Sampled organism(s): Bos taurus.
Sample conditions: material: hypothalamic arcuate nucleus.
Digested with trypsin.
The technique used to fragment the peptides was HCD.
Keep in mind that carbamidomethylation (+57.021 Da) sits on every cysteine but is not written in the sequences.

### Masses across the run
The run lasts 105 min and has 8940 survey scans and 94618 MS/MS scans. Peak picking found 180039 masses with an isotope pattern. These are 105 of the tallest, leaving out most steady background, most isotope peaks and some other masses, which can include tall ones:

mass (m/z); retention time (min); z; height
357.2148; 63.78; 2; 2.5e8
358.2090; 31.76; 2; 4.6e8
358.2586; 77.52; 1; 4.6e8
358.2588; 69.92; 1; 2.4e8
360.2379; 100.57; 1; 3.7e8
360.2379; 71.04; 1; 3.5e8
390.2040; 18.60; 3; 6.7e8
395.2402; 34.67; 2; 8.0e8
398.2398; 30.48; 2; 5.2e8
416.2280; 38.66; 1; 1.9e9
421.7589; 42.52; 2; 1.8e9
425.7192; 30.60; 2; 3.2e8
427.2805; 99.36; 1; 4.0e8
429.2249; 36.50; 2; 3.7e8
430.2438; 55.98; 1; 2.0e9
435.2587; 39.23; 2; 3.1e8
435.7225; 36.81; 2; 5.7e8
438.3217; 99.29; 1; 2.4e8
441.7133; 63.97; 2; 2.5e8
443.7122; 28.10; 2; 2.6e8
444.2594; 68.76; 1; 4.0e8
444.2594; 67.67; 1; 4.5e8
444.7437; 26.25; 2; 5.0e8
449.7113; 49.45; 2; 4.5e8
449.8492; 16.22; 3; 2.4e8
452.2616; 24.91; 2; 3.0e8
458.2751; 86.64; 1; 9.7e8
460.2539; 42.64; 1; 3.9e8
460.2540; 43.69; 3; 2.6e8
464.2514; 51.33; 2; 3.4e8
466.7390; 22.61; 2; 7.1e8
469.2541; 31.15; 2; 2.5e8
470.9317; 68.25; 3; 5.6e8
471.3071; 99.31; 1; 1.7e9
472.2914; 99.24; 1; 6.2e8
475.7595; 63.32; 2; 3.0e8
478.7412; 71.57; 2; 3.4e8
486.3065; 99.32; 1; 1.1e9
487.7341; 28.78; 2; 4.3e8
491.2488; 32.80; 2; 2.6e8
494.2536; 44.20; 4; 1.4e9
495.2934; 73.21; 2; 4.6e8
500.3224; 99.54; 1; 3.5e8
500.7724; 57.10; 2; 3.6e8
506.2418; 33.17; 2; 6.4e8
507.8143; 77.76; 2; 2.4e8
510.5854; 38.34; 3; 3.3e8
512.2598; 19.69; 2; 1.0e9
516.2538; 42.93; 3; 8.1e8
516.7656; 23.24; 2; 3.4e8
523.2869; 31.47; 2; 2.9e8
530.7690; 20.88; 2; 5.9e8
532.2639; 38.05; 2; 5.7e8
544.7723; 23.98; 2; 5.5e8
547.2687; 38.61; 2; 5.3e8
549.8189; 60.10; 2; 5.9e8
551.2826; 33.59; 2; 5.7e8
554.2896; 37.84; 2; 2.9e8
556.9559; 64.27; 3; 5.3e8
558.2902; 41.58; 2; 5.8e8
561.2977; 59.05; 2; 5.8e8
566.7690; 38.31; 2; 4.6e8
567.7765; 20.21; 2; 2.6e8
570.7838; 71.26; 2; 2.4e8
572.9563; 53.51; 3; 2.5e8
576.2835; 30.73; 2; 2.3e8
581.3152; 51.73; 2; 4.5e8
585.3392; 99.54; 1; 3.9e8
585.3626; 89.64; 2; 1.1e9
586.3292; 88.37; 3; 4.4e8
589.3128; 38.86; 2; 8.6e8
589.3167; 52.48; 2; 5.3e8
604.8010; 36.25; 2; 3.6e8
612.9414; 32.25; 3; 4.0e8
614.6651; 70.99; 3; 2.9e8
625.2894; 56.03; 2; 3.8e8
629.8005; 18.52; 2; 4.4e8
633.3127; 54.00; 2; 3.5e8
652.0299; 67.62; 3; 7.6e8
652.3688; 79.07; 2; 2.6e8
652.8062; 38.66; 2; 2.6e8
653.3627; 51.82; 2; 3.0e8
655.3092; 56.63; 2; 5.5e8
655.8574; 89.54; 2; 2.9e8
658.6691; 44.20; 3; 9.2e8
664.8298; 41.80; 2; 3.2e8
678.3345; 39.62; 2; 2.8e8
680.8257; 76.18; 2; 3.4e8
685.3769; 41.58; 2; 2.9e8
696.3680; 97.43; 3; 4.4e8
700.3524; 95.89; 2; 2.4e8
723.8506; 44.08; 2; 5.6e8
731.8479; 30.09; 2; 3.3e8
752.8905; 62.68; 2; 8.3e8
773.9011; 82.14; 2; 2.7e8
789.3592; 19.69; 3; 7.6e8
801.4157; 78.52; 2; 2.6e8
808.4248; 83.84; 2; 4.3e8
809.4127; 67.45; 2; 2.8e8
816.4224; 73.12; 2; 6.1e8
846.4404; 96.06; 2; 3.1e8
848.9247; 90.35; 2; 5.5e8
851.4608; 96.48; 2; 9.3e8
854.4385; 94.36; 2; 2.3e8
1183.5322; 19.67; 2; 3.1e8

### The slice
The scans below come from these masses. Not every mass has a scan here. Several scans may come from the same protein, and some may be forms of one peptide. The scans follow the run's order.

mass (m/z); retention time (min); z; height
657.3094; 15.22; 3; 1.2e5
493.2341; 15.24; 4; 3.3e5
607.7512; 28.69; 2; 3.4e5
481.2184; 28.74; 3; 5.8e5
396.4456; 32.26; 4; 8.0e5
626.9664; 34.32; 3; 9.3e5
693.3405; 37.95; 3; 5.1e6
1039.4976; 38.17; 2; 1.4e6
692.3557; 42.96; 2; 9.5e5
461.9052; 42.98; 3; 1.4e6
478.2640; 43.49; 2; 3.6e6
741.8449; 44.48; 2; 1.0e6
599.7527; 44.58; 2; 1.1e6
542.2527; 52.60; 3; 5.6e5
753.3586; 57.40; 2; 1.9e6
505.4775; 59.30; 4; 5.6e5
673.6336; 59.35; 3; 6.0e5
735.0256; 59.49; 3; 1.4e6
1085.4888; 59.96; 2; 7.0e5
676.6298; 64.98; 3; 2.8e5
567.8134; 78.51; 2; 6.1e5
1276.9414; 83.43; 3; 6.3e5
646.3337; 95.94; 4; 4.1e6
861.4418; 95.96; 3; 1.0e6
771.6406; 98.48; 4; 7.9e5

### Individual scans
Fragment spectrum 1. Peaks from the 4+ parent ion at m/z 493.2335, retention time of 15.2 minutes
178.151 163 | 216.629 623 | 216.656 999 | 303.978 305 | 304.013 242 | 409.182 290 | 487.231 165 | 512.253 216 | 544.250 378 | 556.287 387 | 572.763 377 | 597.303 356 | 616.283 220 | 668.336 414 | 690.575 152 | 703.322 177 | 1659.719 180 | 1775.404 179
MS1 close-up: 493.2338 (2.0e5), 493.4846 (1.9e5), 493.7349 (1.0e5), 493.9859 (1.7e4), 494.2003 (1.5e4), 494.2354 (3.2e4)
What each peak is: 668.336 is b7; 556.287 is y5; 544.250 is y11^2; 572.763 is y12^2; 597.303 is b6; 409.182 is y7^2; 616.283 is y13^2; 512.253 is y11-CH4SO^2; 703.322 is y6; 487.231 is y9^2
Proposed peptide: ASTHTVAASGGGGVNM[Oxidation]GSHQK 90%
From: Adducin 3 (ADD3, A0A3Q1NDE1)

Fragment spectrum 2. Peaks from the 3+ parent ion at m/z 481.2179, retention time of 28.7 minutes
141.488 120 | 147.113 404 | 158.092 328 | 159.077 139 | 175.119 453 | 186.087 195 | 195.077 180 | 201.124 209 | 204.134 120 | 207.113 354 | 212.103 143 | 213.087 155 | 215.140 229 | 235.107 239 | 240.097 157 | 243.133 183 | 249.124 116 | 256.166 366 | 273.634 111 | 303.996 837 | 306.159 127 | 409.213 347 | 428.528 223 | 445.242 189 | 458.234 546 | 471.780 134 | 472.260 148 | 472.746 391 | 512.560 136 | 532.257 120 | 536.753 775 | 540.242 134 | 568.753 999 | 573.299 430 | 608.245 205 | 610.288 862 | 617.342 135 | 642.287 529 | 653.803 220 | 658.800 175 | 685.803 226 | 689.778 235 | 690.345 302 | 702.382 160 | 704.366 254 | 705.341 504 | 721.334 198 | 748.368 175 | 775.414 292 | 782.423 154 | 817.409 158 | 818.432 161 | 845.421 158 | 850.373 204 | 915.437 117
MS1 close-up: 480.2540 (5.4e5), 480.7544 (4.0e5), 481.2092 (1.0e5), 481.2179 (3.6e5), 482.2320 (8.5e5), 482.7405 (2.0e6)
What each peak is: 568.753 is y9^2; 610.288 is y10-CH4SO^2; 536.753 is y9-CH4SO^2; 642.287 is y10^2; 175.119 is y1; 409.213 is y6^2; 158.092 is y1-NH3; 685.803 is y11^2; 428.528 is y10^3; 653.803 is y11-CH4SO^2; 817.409 is y6; 159.077 is b2; 540.242 is y8^2
Proposed peptide: ASFGM[Oxidation]DEEERVR 99%
From: MICOS complex subunit MIC25 (CHCHD6, Q32L35)

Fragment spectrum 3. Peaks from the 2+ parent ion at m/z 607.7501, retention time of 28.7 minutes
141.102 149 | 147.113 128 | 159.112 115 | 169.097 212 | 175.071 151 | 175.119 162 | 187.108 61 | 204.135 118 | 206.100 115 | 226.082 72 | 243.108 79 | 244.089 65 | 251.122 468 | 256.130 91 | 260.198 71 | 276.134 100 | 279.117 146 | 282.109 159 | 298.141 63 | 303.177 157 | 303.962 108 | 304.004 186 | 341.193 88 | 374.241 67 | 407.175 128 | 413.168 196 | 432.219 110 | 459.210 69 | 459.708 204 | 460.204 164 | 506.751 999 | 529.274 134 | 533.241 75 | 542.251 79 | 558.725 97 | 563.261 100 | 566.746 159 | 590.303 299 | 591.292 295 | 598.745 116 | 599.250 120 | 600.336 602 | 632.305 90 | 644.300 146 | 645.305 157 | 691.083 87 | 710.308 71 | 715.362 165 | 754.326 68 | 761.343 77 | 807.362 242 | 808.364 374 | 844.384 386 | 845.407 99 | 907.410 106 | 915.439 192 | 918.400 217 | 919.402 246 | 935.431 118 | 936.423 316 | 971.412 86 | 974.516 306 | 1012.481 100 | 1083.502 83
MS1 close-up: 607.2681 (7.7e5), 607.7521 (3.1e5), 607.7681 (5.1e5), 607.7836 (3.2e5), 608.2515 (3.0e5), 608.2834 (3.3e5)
What each peak is: 175.119 is y1; 303.177 is y2; 599.250 is precursor-H2O^2+i; 598.745 is precursor-H2O^2; 432.219 is y3; 907.410 is y7-CH4SO; 563.261 is y4; 971.412 is y7; 226.082 is b2-H2O; 710.308 is y5; 244.089 is b2
Proposed peptide: QDFNM[Oxidation]MEQR 90%
From: Adducin 3 (ADD3, A0A3Q1NDE1)

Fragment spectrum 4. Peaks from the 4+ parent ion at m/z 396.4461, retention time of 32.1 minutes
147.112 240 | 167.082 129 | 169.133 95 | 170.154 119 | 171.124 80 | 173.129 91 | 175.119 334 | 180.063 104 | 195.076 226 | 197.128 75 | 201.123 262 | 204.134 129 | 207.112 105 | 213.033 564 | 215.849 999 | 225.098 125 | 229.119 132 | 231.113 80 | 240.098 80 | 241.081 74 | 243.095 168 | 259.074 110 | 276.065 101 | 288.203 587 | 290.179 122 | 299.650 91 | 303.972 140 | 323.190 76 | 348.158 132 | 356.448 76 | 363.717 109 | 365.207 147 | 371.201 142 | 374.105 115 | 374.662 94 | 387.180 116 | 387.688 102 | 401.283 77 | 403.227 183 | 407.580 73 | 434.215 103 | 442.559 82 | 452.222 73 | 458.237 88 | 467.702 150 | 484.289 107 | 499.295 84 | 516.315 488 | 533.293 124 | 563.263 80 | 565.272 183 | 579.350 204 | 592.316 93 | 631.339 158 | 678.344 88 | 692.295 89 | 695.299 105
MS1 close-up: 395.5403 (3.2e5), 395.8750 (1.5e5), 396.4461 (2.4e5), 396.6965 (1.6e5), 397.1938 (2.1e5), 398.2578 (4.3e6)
What each peak is: none
Proposed peptide: no reliable match

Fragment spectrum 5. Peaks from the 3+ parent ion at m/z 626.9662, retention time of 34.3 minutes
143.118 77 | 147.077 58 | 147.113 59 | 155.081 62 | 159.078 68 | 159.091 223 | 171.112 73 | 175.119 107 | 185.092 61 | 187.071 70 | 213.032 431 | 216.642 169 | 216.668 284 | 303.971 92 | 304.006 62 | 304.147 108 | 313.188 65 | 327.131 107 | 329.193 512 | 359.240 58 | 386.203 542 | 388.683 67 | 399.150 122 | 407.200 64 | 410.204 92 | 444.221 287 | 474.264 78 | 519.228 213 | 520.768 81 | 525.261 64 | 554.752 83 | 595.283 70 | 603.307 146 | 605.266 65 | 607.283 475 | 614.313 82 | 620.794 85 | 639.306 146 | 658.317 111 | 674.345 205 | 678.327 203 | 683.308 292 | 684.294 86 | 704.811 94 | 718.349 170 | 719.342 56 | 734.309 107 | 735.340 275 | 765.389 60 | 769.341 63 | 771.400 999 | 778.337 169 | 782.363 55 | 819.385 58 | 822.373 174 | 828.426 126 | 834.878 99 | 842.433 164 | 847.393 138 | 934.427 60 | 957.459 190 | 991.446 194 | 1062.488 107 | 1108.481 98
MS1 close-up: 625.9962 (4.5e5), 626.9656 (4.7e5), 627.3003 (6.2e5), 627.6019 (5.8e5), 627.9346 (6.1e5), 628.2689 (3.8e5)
What each peak is: 771.400 is b7; 175.119 is y1; 1108.481 is y10; 554.752 is y10^2; 313.188 is b3; 819.385 is y15^2; 719.342 is y13^2
Proposed peptide: LQAEVTENGENFSVGER 85%
From: ATP-binding cassette sub-family C member 12 (ABCC12, E1BM99)

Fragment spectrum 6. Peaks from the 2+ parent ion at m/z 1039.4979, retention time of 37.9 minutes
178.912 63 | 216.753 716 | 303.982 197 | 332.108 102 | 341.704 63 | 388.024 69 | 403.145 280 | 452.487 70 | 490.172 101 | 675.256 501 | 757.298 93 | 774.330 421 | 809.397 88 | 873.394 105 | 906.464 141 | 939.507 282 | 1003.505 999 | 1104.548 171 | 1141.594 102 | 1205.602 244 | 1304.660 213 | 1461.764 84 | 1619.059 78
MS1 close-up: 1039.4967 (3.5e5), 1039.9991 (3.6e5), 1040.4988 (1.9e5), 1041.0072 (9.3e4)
What each peak is: 1003.505 is y9; 675.256 is b7; 774.330 is b8; 939.507 is y9-CH4SO; 403.145 is b4; 1205.602 is y11; 1304.660 is y12; 1104.548 is y10; 906.464 is y8; 873.394 is b9; 1141.594 is y11-CH4SO; 332.108 is b3; 490.172 is b5; 757.298 is b8-NH3; 809.397 is y7
Proposed peptide: [Acetyl]-SSDASQGVVTTPPPPSM[Oxidation]PHK 99%
From: Adducin 3 (ADD3, A0A3Q1NDE1)

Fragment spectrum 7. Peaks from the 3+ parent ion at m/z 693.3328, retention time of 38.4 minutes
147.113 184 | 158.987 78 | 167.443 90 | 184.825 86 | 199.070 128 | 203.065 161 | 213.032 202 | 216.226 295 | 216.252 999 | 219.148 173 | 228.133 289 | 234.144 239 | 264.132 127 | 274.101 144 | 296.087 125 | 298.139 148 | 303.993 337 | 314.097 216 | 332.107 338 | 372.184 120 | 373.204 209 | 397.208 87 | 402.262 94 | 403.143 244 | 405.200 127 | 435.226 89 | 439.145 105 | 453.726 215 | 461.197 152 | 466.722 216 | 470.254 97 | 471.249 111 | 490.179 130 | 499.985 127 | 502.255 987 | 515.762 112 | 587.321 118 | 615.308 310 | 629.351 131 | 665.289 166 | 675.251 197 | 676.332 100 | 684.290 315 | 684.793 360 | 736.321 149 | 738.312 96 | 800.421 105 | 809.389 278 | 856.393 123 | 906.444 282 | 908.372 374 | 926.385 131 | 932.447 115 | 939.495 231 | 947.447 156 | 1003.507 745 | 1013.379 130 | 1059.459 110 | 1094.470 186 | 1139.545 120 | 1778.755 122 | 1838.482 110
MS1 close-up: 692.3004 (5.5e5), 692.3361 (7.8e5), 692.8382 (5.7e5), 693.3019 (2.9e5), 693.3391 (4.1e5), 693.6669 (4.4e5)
Same neutral mass as scan 6, in a different charge state. Shared peaks include scan 6's b3, b4, b5, b7, y7, y8 and y9.
What each peak is: 502.255 is y9^2; 1003.507 is y9; 332.107 is b3; 906.444 is y8; 809.389 is y7; 403.143 is b4; 939.495 is y9-CH4SO; 314.097 is b3-H2O; 453.726 is y8^2; 373.204 is y7-CH4SO^2; 675.251 is b7; 147.113 is y1; 274.101 is int(SDA); 490.179 is b5; 199.070 is b2-H2O; 405.200 is y7^2; 372.184 is int(SQGV); 470.254 is y9-CH4SO^2; 397.208 is int(TTPP)
Proposed peptide: [Acetyl]-SSDASQGVVTTPPPPSM[Oxidation]PHK 90%
From: Adducin 3 (ADD3, A0A3Q1NDE1)

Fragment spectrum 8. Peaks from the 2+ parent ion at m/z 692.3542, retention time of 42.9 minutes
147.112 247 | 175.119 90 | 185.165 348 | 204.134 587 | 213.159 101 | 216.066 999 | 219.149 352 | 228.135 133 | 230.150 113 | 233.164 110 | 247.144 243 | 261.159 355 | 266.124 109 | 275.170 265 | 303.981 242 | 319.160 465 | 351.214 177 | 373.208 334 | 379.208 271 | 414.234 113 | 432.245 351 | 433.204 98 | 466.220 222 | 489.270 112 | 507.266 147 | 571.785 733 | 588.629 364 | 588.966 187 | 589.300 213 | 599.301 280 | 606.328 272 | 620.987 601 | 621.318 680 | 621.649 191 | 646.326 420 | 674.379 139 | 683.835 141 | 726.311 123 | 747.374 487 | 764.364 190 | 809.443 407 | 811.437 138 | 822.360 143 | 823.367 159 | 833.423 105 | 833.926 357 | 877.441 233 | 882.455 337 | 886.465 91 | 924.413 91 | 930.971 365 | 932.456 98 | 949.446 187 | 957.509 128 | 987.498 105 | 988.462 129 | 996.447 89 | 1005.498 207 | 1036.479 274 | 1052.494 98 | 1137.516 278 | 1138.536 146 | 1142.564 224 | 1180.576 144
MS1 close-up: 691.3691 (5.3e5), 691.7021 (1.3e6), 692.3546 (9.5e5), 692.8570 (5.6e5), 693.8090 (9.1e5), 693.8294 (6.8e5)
What each peak is: 571.785 is y10^2; 621.318 is y11^2; 204.134 is y2; 379.208 is b4; 275.170 is y3; 147.112 is y1; 877.441 is y8; 1142.564 is y10; 1005.498 is y9; 764.364 is y7; 351.214 is a4; 507.266 is b5; 1180.576 is b11; 683.835 is precursor-NH3^2; 987.498 is y9-H2O; 996.447 is b9
Proposed peptide: AAVHQLCQ[Deamidated]SLAGK 95%
From: Dihydropteridine reductase (QDPR, Q3T0Z7)

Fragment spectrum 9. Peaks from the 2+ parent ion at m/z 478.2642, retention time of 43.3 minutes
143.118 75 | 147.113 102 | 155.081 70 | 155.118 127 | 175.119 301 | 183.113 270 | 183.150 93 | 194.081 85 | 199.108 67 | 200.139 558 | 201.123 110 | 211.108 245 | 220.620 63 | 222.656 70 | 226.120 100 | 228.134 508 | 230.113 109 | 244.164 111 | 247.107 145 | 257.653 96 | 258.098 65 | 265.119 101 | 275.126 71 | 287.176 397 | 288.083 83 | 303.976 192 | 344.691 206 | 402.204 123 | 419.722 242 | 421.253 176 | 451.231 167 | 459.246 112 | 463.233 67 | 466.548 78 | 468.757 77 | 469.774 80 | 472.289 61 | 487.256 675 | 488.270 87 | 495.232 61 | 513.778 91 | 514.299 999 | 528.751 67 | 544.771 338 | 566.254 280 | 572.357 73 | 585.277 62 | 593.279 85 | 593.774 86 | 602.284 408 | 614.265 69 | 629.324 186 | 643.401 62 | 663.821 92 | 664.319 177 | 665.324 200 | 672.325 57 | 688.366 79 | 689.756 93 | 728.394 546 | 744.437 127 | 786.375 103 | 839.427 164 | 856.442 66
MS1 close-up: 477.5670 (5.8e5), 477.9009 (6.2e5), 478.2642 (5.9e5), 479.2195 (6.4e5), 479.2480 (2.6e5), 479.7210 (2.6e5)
What each peak is: 514.299 is y4; 200.139 is a2; 728.394 is y6; 228.134 is b2; 175.119 is y1; 211.108 is b2-NH3; 419.722 is y7-H2O^2; 629.324 is y5; 839.427 is y7-NH3; 257.653 is y4^2
Proposed peptide: VQVDPLER 99%
From: MICOS complex subunit MIC25 (CHCHD6, Q32L35)

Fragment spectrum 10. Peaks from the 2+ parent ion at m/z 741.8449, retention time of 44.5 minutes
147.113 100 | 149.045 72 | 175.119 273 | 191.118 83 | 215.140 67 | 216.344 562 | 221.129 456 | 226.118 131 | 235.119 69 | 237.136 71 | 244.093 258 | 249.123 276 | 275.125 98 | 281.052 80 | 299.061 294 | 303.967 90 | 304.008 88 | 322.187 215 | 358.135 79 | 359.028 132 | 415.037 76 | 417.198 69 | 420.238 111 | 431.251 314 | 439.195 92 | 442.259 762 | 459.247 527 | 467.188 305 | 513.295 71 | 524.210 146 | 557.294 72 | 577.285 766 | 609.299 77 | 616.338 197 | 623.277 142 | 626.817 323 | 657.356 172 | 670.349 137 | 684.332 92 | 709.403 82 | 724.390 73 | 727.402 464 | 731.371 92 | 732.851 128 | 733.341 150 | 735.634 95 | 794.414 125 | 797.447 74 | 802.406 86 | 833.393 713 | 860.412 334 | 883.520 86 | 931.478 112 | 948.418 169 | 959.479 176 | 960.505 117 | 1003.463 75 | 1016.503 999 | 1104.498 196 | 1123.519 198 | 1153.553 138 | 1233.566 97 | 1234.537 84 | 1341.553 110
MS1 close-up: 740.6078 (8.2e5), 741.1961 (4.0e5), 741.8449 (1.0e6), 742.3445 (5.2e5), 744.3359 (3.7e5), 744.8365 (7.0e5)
What each peak is: 1016.503 is y9; 577.285 is y10^2; 860.412 is y7; 626.817 is y11^2; 467.188 is b4; 175.119 is y1; 616.338 is y5; 959.479 is y8; 524.210 is b5; 623.277 is b6; 1153.553 is y10; 731.371 is y6; 684.332 is y12^2; 439.195 is a4
Proposed peptide: DDVHGVEDELAQR 99%
From: Adducin 3 (ADD3, A0A3Q1NDE1)

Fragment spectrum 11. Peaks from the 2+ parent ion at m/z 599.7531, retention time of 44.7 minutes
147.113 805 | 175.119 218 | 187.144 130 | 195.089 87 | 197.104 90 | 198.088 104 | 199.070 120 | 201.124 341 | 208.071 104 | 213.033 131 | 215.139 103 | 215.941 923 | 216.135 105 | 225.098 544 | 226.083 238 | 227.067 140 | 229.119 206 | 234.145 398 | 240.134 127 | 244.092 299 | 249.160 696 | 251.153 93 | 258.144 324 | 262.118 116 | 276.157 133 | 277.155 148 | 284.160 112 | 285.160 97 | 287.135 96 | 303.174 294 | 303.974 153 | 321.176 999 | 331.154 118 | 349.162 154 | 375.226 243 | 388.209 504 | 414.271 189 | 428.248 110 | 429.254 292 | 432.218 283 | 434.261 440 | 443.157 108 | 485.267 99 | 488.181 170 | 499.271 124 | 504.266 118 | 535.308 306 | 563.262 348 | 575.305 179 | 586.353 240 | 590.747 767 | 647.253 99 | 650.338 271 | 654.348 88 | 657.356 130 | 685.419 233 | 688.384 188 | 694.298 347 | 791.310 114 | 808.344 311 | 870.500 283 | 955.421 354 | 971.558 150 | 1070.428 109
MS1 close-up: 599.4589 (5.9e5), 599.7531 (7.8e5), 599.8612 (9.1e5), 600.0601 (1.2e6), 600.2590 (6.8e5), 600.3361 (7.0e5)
Compared with scan 3, the neutral mass is about 15.99 Da lighter. Shared peaks include that scan's b2, y1, y2, y3 and y4. Shifted by that mass: scan 3's y5 to 694.298, y7 to 955.421.
What each peak is: 590.747 is precursor-H2O^2; 955.421 is y7; 563.262 is y4; 694.298 is y5; 808.344 is y6; 244.092 is b2; 303.174 is y2; 432.218 is y3; 226.083 is b2-H2O; 175.119 is y1; 488.181 is b4-NH3; 227.067 is b2-NH3; 791.310 is y6-NH3; 1070.428 is y8
Proposed peptide: QDFNMMEQR 99%
From: Adducin 3 (ADD3, A0A3Q1NDE1)
Probable second peptide in the scan: DLTGQVATPAVK, charge 2, m/z 600.34; its peaks: 147.113 is y1; 229.119 is b2; 414.271 is y4; 586.353 is y6; 685.419 is y7; 870.500 is y9

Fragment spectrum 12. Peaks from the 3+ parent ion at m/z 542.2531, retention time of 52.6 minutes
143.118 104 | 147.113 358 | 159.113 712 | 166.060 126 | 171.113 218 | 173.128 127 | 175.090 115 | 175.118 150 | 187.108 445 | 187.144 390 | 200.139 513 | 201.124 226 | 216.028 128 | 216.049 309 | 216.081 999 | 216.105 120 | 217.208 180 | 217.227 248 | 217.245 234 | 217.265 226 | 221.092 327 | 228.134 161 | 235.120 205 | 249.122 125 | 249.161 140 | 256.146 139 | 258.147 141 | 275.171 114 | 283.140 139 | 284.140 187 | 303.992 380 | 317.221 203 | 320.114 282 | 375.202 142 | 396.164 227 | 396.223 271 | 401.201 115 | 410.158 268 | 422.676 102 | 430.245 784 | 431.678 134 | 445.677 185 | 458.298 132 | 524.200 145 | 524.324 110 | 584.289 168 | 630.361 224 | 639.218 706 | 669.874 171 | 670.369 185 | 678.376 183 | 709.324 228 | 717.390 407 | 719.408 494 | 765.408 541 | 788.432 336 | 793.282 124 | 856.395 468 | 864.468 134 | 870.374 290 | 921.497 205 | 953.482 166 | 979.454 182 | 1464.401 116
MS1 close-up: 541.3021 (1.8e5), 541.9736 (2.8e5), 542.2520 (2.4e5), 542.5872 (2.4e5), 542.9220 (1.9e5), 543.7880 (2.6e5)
What each peak is: none
Proposed peptide: no reliable match

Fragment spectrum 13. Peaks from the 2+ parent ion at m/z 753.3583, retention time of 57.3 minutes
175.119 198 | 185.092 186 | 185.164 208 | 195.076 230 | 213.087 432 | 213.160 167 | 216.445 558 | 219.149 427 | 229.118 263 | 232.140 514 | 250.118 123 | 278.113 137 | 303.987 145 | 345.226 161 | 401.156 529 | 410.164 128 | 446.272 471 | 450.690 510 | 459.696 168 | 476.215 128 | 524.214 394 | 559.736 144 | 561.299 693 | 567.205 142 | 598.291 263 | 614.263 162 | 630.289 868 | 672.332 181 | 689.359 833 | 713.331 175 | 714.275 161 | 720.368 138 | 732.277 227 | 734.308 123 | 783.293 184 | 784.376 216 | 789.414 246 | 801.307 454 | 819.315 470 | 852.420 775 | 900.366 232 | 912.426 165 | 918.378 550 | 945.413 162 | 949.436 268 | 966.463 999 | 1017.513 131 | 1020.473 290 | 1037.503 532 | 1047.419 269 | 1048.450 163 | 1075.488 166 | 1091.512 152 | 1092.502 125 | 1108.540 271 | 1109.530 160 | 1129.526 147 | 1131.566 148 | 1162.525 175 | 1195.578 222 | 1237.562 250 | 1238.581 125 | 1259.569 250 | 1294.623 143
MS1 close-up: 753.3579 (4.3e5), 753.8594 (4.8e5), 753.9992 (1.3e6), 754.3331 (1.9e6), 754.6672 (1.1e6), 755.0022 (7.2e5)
What each peak is: 630.289 is y10^2; 219.149 is a2; 598.291 is y10-CH4SO^2; 1259.569 is y10; 1195.578 is y10-CH4SO; 784.376 is y6; 175.119 is y1; 713.331 is y5; 1162.525 is y9; 1075.488 is y8; 912.426 is y7; 614.263 is y4; 720.368 is y6-CH4SO
Proposed peptide: FVPSYQAVEYM[Oxidation]R 99%
From: N(4)-(Beta-N-acetylglucosaminyl)-L-asparaginase (AGA, F1MGY9)

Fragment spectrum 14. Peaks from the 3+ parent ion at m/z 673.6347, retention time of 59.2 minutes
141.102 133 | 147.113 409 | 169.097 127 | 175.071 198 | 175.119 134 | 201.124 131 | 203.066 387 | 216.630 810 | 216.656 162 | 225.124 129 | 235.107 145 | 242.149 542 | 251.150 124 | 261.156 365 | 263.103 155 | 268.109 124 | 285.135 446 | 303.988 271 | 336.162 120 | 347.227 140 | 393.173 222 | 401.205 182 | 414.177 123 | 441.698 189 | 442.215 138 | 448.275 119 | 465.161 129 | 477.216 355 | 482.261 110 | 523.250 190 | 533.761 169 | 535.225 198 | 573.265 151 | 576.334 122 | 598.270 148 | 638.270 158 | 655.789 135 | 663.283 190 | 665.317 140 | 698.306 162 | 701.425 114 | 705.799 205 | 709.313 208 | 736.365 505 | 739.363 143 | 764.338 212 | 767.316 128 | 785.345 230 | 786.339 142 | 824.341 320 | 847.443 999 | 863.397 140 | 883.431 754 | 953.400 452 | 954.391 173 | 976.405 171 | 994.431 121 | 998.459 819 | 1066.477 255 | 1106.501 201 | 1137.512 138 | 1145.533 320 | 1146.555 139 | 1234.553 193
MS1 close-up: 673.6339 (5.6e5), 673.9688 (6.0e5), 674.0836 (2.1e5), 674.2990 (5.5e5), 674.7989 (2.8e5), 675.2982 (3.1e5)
What each peak is: 953.400 is y8; 285.135 is b2; 147.113 is y1; 261.156 is y2; 477.216 is b8^2; 824.341 is y7; 1066.477 is y9; 785.345 is b6; 393.173 is b6^2; 709.313 is y6; 1234.553 is y11; 523.250 is y4; 441.698 is b7^2; 533.761 is b9^2; 698.306 is b5; 638.270 is y5; 598.270 is b10^2; 1137.512 is y10; 655.789 is b11^2; 767.316 is b6-H2O; 414.177 is b3
Proposed peptide: FHEFHSPALEDADFDNK 99%
From: EH domain-containing protein 1 (EHD1, Q5E9R3)

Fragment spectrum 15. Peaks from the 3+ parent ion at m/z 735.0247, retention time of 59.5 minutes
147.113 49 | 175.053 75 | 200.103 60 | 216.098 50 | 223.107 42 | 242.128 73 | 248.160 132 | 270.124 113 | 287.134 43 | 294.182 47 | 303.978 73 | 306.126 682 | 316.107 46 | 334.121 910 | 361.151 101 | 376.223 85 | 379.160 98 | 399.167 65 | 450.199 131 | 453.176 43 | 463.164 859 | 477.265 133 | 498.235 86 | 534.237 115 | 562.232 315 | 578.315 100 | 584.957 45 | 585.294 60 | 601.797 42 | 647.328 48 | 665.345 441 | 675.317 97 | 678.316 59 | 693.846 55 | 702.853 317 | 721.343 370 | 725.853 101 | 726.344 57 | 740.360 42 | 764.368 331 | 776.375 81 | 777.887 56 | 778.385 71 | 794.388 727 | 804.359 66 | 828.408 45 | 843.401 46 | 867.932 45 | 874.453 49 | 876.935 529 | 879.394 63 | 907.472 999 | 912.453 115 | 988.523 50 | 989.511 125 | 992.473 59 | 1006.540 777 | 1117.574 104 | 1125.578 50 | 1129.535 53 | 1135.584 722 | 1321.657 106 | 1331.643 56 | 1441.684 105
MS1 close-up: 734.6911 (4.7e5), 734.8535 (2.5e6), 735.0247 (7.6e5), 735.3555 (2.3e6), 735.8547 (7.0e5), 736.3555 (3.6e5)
What each peak is: 876.935 is y18^2; 721.343 is y15^2; 764.368 is y8; 450.199 is b4; 912.453 is y19^2; 1441.684 is y15; 361.151 is b3-H2O; 379.160 is b3; 778.385 is y16^2+i; 879.394 is y9; 992.473 is y10; 777.887 is y16^2; 1129.535 is y11; 867.932 is y18-H2O^2; 828.408 is y17^2; 223.107 is a2
Proposed peptide: YSQAPTLPSGAHLDPYGAGSGR at M+1 90%
From: PTPRF interacting protein alpha 3 (PPFIA3, A0A3Q1MF33)

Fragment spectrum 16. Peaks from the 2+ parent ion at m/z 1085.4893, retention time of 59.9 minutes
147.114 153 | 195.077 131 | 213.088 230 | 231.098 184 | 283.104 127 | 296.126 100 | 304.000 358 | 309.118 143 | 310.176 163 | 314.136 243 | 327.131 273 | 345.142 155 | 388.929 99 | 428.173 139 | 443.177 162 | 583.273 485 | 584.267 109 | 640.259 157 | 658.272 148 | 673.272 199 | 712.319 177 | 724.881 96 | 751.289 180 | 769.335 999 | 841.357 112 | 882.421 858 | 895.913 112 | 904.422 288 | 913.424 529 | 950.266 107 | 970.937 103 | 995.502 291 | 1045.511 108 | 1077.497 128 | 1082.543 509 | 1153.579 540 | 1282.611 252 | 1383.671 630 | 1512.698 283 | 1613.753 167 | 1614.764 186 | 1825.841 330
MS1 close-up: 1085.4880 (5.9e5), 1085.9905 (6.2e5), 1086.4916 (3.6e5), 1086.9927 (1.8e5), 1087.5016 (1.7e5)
What each peak is: 769.335 is y7; 882.421 is y8; 1383.671 is y13; 1153.579 is y11; 913.424 is y17^2; 1082.543 is y10; 583.273 is y5; 1825.841 is y17; 995.502 is y9; 904.422 is y17-H2O^2; 1512.698 is y14; 327.131 is b3-H2O; 1282.611 is y12; 314.136 is int(PDT); 213.088 is b2-H2O; 673.272 is int(PDTETE); 1614.764 is y15+i; 231.098 is b2; 712.319 is y6; 1613.753 is y15; 310.176 is y2; 443.177 is int(PDTE); 640.259 is b6-H2O; 345.142 is b3; 147.114 is y1; 658.272 is b6; 296.126 is int(PDT-H2O)
Proposed peptide: ETNPDTETEASILGESGEYK 99%
From: Peptidyl-tRNA hydrolase 2, mitochondrial (PTRH2, Q3ZBL5)

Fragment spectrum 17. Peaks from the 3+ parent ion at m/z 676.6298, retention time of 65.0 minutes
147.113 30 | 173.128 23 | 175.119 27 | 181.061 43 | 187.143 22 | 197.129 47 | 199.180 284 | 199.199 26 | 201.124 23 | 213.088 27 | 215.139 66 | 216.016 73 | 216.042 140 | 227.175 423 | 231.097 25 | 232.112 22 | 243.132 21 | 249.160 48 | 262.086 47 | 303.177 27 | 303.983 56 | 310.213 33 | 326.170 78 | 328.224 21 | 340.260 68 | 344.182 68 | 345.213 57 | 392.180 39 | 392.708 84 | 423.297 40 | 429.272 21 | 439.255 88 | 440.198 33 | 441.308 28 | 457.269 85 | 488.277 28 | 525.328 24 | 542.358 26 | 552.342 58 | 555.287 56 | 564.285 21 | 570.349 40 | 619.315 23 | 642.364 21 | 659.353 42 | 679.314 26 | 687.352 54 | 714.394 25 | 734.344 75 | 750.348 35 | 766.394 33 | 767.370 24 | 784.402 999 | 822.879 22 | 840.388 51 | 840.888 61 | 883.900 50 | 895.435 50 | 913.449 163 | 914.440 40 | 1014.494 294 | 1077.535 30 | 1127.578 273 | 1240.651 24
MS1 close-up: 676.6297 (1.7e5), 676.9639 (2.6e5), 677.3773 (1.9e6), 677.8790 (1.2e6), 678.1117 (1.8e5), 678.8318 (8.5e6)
What each peak is: 734.344 is y11^2; 840.888 is y13^2+i; 840.388 is y13^2; 883.900 is y14^2; 262.086 is b2; 303.177 is y2; 175.119 is y1
Proposed peptide: NM[Oxidation]SPDLRQDFNMMEQR 90%
From: Adducin 3 (ADD3, A0A3Q1NDE1)

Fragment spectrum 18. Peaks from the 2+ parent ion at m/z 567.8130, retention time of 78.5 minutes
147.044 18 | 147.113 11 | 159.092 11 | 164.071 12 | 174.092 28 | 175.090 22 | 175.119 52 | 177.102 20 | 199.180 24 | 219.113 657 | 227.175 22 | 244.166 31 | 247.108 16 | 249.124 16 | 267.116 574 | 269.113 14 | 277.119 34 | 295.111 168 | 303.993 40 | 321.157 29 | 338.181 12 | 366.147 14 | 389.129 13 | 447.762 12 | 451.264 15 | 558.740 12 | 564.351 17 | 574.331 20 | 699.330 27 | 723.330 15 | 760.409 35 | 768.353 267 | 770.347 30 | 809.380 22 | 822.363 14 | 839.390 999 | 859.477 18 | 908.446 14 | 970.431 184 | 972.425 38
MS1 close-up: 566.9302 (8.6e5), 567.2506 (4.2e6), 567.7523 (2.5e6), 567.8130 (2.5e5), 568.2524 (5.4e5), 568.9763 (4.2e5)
What each peak is: 244.166 is y2; 199.180 is a2; 227.175 is b2; 809.380 is y6; 908.446 is y7; 159.092 is imm. W; 147.113 is y1
Proposed peptide: LLVWTYDPK 35%
From: Tubulin gamma complex component 3 (TUBGCP3, E1BNG7), if the peptide is right

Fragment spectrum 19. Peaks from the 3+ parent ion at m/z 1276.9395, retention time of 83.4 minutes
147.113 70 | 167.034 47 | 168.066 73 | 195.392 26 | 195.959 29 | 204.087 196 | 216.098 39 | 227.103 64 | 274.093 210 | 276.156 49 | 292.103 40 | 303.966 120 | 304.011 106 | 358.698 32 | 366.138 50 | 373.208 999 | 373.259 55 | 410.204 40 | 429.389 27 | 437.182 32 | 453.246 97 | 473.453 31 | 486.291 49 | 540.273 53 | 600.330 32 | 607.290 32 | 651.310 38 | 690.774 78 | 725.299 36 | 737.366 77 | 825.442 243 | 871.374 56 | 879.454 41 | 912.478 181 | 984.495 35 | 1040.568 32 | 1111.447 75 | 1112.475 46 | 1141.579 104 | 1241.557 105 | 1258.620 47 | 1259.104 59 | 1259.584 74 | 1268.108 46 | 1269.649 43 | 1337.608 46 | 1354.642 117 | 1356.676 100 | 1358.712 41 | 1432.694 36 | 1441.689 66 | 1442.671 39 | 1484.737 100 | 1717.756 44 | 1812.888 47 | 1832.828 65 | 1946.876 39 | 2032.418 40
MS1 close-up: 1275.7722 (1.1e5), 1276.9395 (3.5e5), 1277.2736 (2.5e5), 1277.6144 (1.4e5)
What each peak is: 373.208 is y3; 825.442 is y7; 912.478 is y8; 1354.642 is b12; 1241.557 is b11; 1141.579 is y10; 1484.737 is y13; 1356.676 is y12; 453.246 is int(PQNI); 1111.447 is b10-NH3; 147.113 is y1; 1441.689 is b13; 227.103 is int(PE); 871.374 is b8; 486.291 is y4; 276.156 is y2; 1812.888 is y16; 1337.608 is b12-NH3; 1269.649 is y11; 410.204 is b4-NH3; 216.098 is int(SQ); 725.299 is b7-NH3; 600.330 is y5
Proposed peptide: QQGLEDAEQELLSDDASSVSQIQSQTQSPQNIPEK at M+1 90%
From: Adducin 3 (ADD3, A0A3Q1NDE1)

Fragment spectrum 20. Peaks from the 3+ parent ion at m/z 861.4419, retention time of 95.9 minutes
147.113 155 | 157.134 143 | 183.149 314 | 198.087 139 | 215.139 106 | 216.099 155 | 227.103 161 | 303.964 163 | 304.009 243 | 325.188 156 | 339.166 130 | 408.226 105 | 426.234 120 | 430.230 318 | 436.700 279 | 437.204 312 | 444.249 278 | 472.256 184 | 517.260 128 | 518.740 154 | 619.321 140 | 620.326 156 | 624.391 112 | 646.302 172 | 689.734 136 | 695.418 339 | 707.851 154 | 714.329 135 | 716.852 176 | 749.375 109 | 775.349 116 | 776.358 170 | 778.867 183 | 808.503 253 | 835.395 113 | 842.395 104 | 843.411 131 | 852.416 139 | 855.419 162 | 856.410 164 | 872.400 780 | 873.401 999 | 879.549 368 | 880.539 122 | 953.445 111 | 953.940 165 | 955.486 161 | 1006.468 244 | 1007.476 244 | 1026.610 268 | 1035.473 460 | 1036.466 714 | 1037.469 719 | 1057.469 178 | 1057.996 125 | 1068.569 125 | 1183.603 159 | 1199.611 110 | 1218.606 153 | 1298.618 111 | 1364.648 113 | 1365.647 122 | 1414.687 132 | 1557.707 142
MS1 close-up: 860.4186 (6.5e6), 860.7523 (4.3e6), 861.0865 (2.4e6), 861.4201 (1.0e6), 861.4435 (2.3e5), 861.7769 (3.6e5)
What each peak is: 879.549 is y8; 695.418 is y6; 1026.610 is y9; 808.503 is y7; 778.867 is b14^2; 955.486 is b9; 1183.603 is b11; 147.113 is y1; 1218.606 is b22^2; 157.134 is a2; 714.329 is b13^2; 1068.569 is b10; 624.391 is y5; 1298.618 is b12; 1199.611 is y21^2; 749.375 is y13-NH3^2; 842.395 is b8
Proposed peptide: LADVDRDGLLDDEEFALANHLIK 99%
From: EH domain-containing protein 1 (EHD1, Q5E9R3)
Probable second peptide in the scan: GFGPIFEEQPINTIYPEESPEGK, charge 3, m/z 860.09; its peaks: 430.230 is y4; 472.256 is b5; 517.260 is y5; 619.321 is b6; 646.302 is y6; 775.349 is y7; 872.400 is y8

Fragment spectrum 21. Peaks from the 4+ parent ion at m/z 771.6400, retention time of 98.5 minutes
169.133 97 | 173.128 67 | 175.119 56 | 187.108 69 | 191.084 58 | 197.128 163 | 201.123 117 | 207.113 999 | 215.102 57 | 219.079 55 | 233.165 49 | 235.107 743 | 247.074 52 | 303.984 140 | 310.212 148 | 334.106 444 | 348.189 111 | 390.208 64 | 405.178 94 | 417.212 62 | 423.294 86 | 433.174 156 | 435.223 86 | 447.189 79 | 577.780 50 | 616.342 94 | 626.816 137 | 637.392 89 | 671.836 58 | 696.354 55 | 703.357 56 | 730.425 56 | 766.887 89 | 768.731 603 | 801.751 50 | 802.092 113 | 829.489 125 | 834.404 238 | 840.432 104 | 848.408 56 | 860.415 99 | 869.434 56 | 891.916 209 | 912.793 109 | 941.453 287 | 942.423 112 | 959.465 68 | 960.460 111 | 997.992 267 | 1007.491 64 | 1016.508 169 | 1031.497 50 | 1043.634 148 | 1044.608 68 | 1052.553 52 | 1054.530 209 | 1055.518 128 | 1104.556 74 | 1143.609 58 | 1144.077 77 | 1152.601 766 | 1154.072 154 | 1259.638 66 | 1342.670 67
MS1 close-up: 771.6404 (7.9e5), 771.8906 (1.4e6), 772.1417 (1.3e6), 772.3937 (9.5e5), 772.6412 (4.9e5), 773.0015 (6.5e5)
Against scan 10, this peptide measures about 1600.86 Da heavier. The peaks in common include that scan's y1, y5, y7, y8, y9 and y11^2.
What each peak is: 207.113 is a2; 1152.601 is y21^2; 235.107 is b2; 768.731 is y21^3; 334.106 is int(SMD); 941.453 is y17^2; 997.992 is y18^2; 834.404 is y15^2; 1054.530 is y19^2; 891.916 is y16^2; 1016.508 is y9; 197.128 is int(VP); 433.174 is int(SMDV); 310.212 is int(PVL); 626.816 is y11^2; 201.123 is int(IS); 802.092 is y22^3+i; 348.189 is b3; 912.793 is y25^3; 860.415 is y7; 169.133 is int(VP-CO); 616.342 is y5; 637.392 is int(PVLIVN[Deamidated]); 435.223 is b4; 423.294 is int(PVLI); 447.189 is int(ISMD); 1144.077 is y21-NH3^2; 187.108 is int(DV-CO); 959.465 is y8; 173.128 is int(IS-CO); 1259.638 is y23^2; 417.212 is b4-H2O; 191.084 is int(SM-CO); 215.102 is int(DV); 703.357 is y19^3; 175.119 is y1; 219.079 is int(SM); 247.074 is int(MD); 801.751 is y22^3
Proposed peptide: SFISMDVPVLIVN[Deamidated]GKDDVHGVEDELAQR 98%
From: Adducin 3 (ADD3, A0A3Q1NDE1)

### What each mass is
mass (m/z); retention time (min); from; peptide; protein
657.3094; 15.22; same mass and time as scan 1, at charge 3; ASTHTVAASGGGGVNM[Oxidation]GSHQK; ADD3
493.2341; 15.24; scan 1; ASTHTVAASGGGGVNM[Oxidation]GSHQK; ADD3
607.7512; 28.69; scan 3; QDFNM[Oxidation]MEQR; ADD3
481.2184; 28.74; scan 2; ASFGM[Oxidation]DEEERVR; CHCHD6
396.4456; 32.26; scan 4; unknown; -
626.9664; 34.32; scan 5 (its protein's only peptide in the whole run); LQAEVTENGENFSVGER; ABCC12 (rests on one peptide)
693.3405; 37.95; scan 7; [Acetyl]-SSDASQGVVTTPPPPSM[Oxidation]PHK; ADD3
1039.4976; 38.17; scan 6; [Acetyl]-SSDASQGVVTTPPPPSM[Oxidation]PHK; ADD3
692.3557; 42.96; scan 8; AAVHQLCQ[Deamidated]SLAGK; QDPR
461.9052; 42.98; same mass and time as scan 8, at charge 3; AAVHQLCQ[Deamidated]SLAGK; QDPR
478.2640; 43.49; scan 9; VQVDPLER; CHCHD6
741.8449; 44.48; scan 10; DDVHGVEDELAQR; ADD3
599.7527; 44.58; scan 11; QDFNMMEQR; ADD3
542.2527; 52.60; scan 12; unknown; -
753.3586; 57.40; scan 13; FVPSYQAVEYM[Oxidation]R; AGA
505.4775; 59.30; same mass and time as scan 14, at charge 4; FHEFHSPALEDADFDNK; EHD1
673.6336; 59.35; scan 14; FHEFHSPALEDADFDNK; EHD1
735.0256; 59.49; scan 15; YSQAPTLPSGAHLDPYGAGSGR at M+1; PPFIA3
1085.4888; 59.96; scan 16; ETNPDTETEASILGESGEYK; PTRH2
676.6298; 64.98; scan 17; NM[Oxidation]SPDLRQDFNMMEQR; ADD3
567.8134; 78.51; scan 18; LLVWTYDPK (only a guess); TUBGCP3, if the peptide is right
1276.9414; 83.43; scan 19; QQGLEDAEQELLSDDASSVSQIQSQTQSPQNIPEK at M+1; ADD3
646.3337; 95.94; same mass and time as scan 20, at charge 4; LADVDRDGLLDDEEFALANHLIK; EHD1
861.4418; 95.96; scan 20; LADVDRDGLLDDEEFALANHLIK; EHD1
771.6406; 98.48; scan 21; SFISMDVPVLIVN[Deamidated]GKDDVHGVEDELAQR; ADD3

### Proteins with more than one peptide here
- Scans 1, 3, 6, 7, 10, 11, 17, 19 and 21: 7 peptides of Adducin 3 (ADD3, A0A3Q1NDE1). These scans cover residues 2-21, 40-55, 343-363, 573-607 and 618-645 of its 706 residues.
- Scans 2 and 9: 2 peptides of MICOS complex subunit MIC25 (CHCHD6, Q32L35). These scans cover residues 12-23 and 83-90 of its 236 residues.
- Scans 14 and 20: 2 peptides of EH domain-containing protein 1 (EHD1, Q5E9R3). These scans cover residues 42-58 and 487-509 of its 534 residues.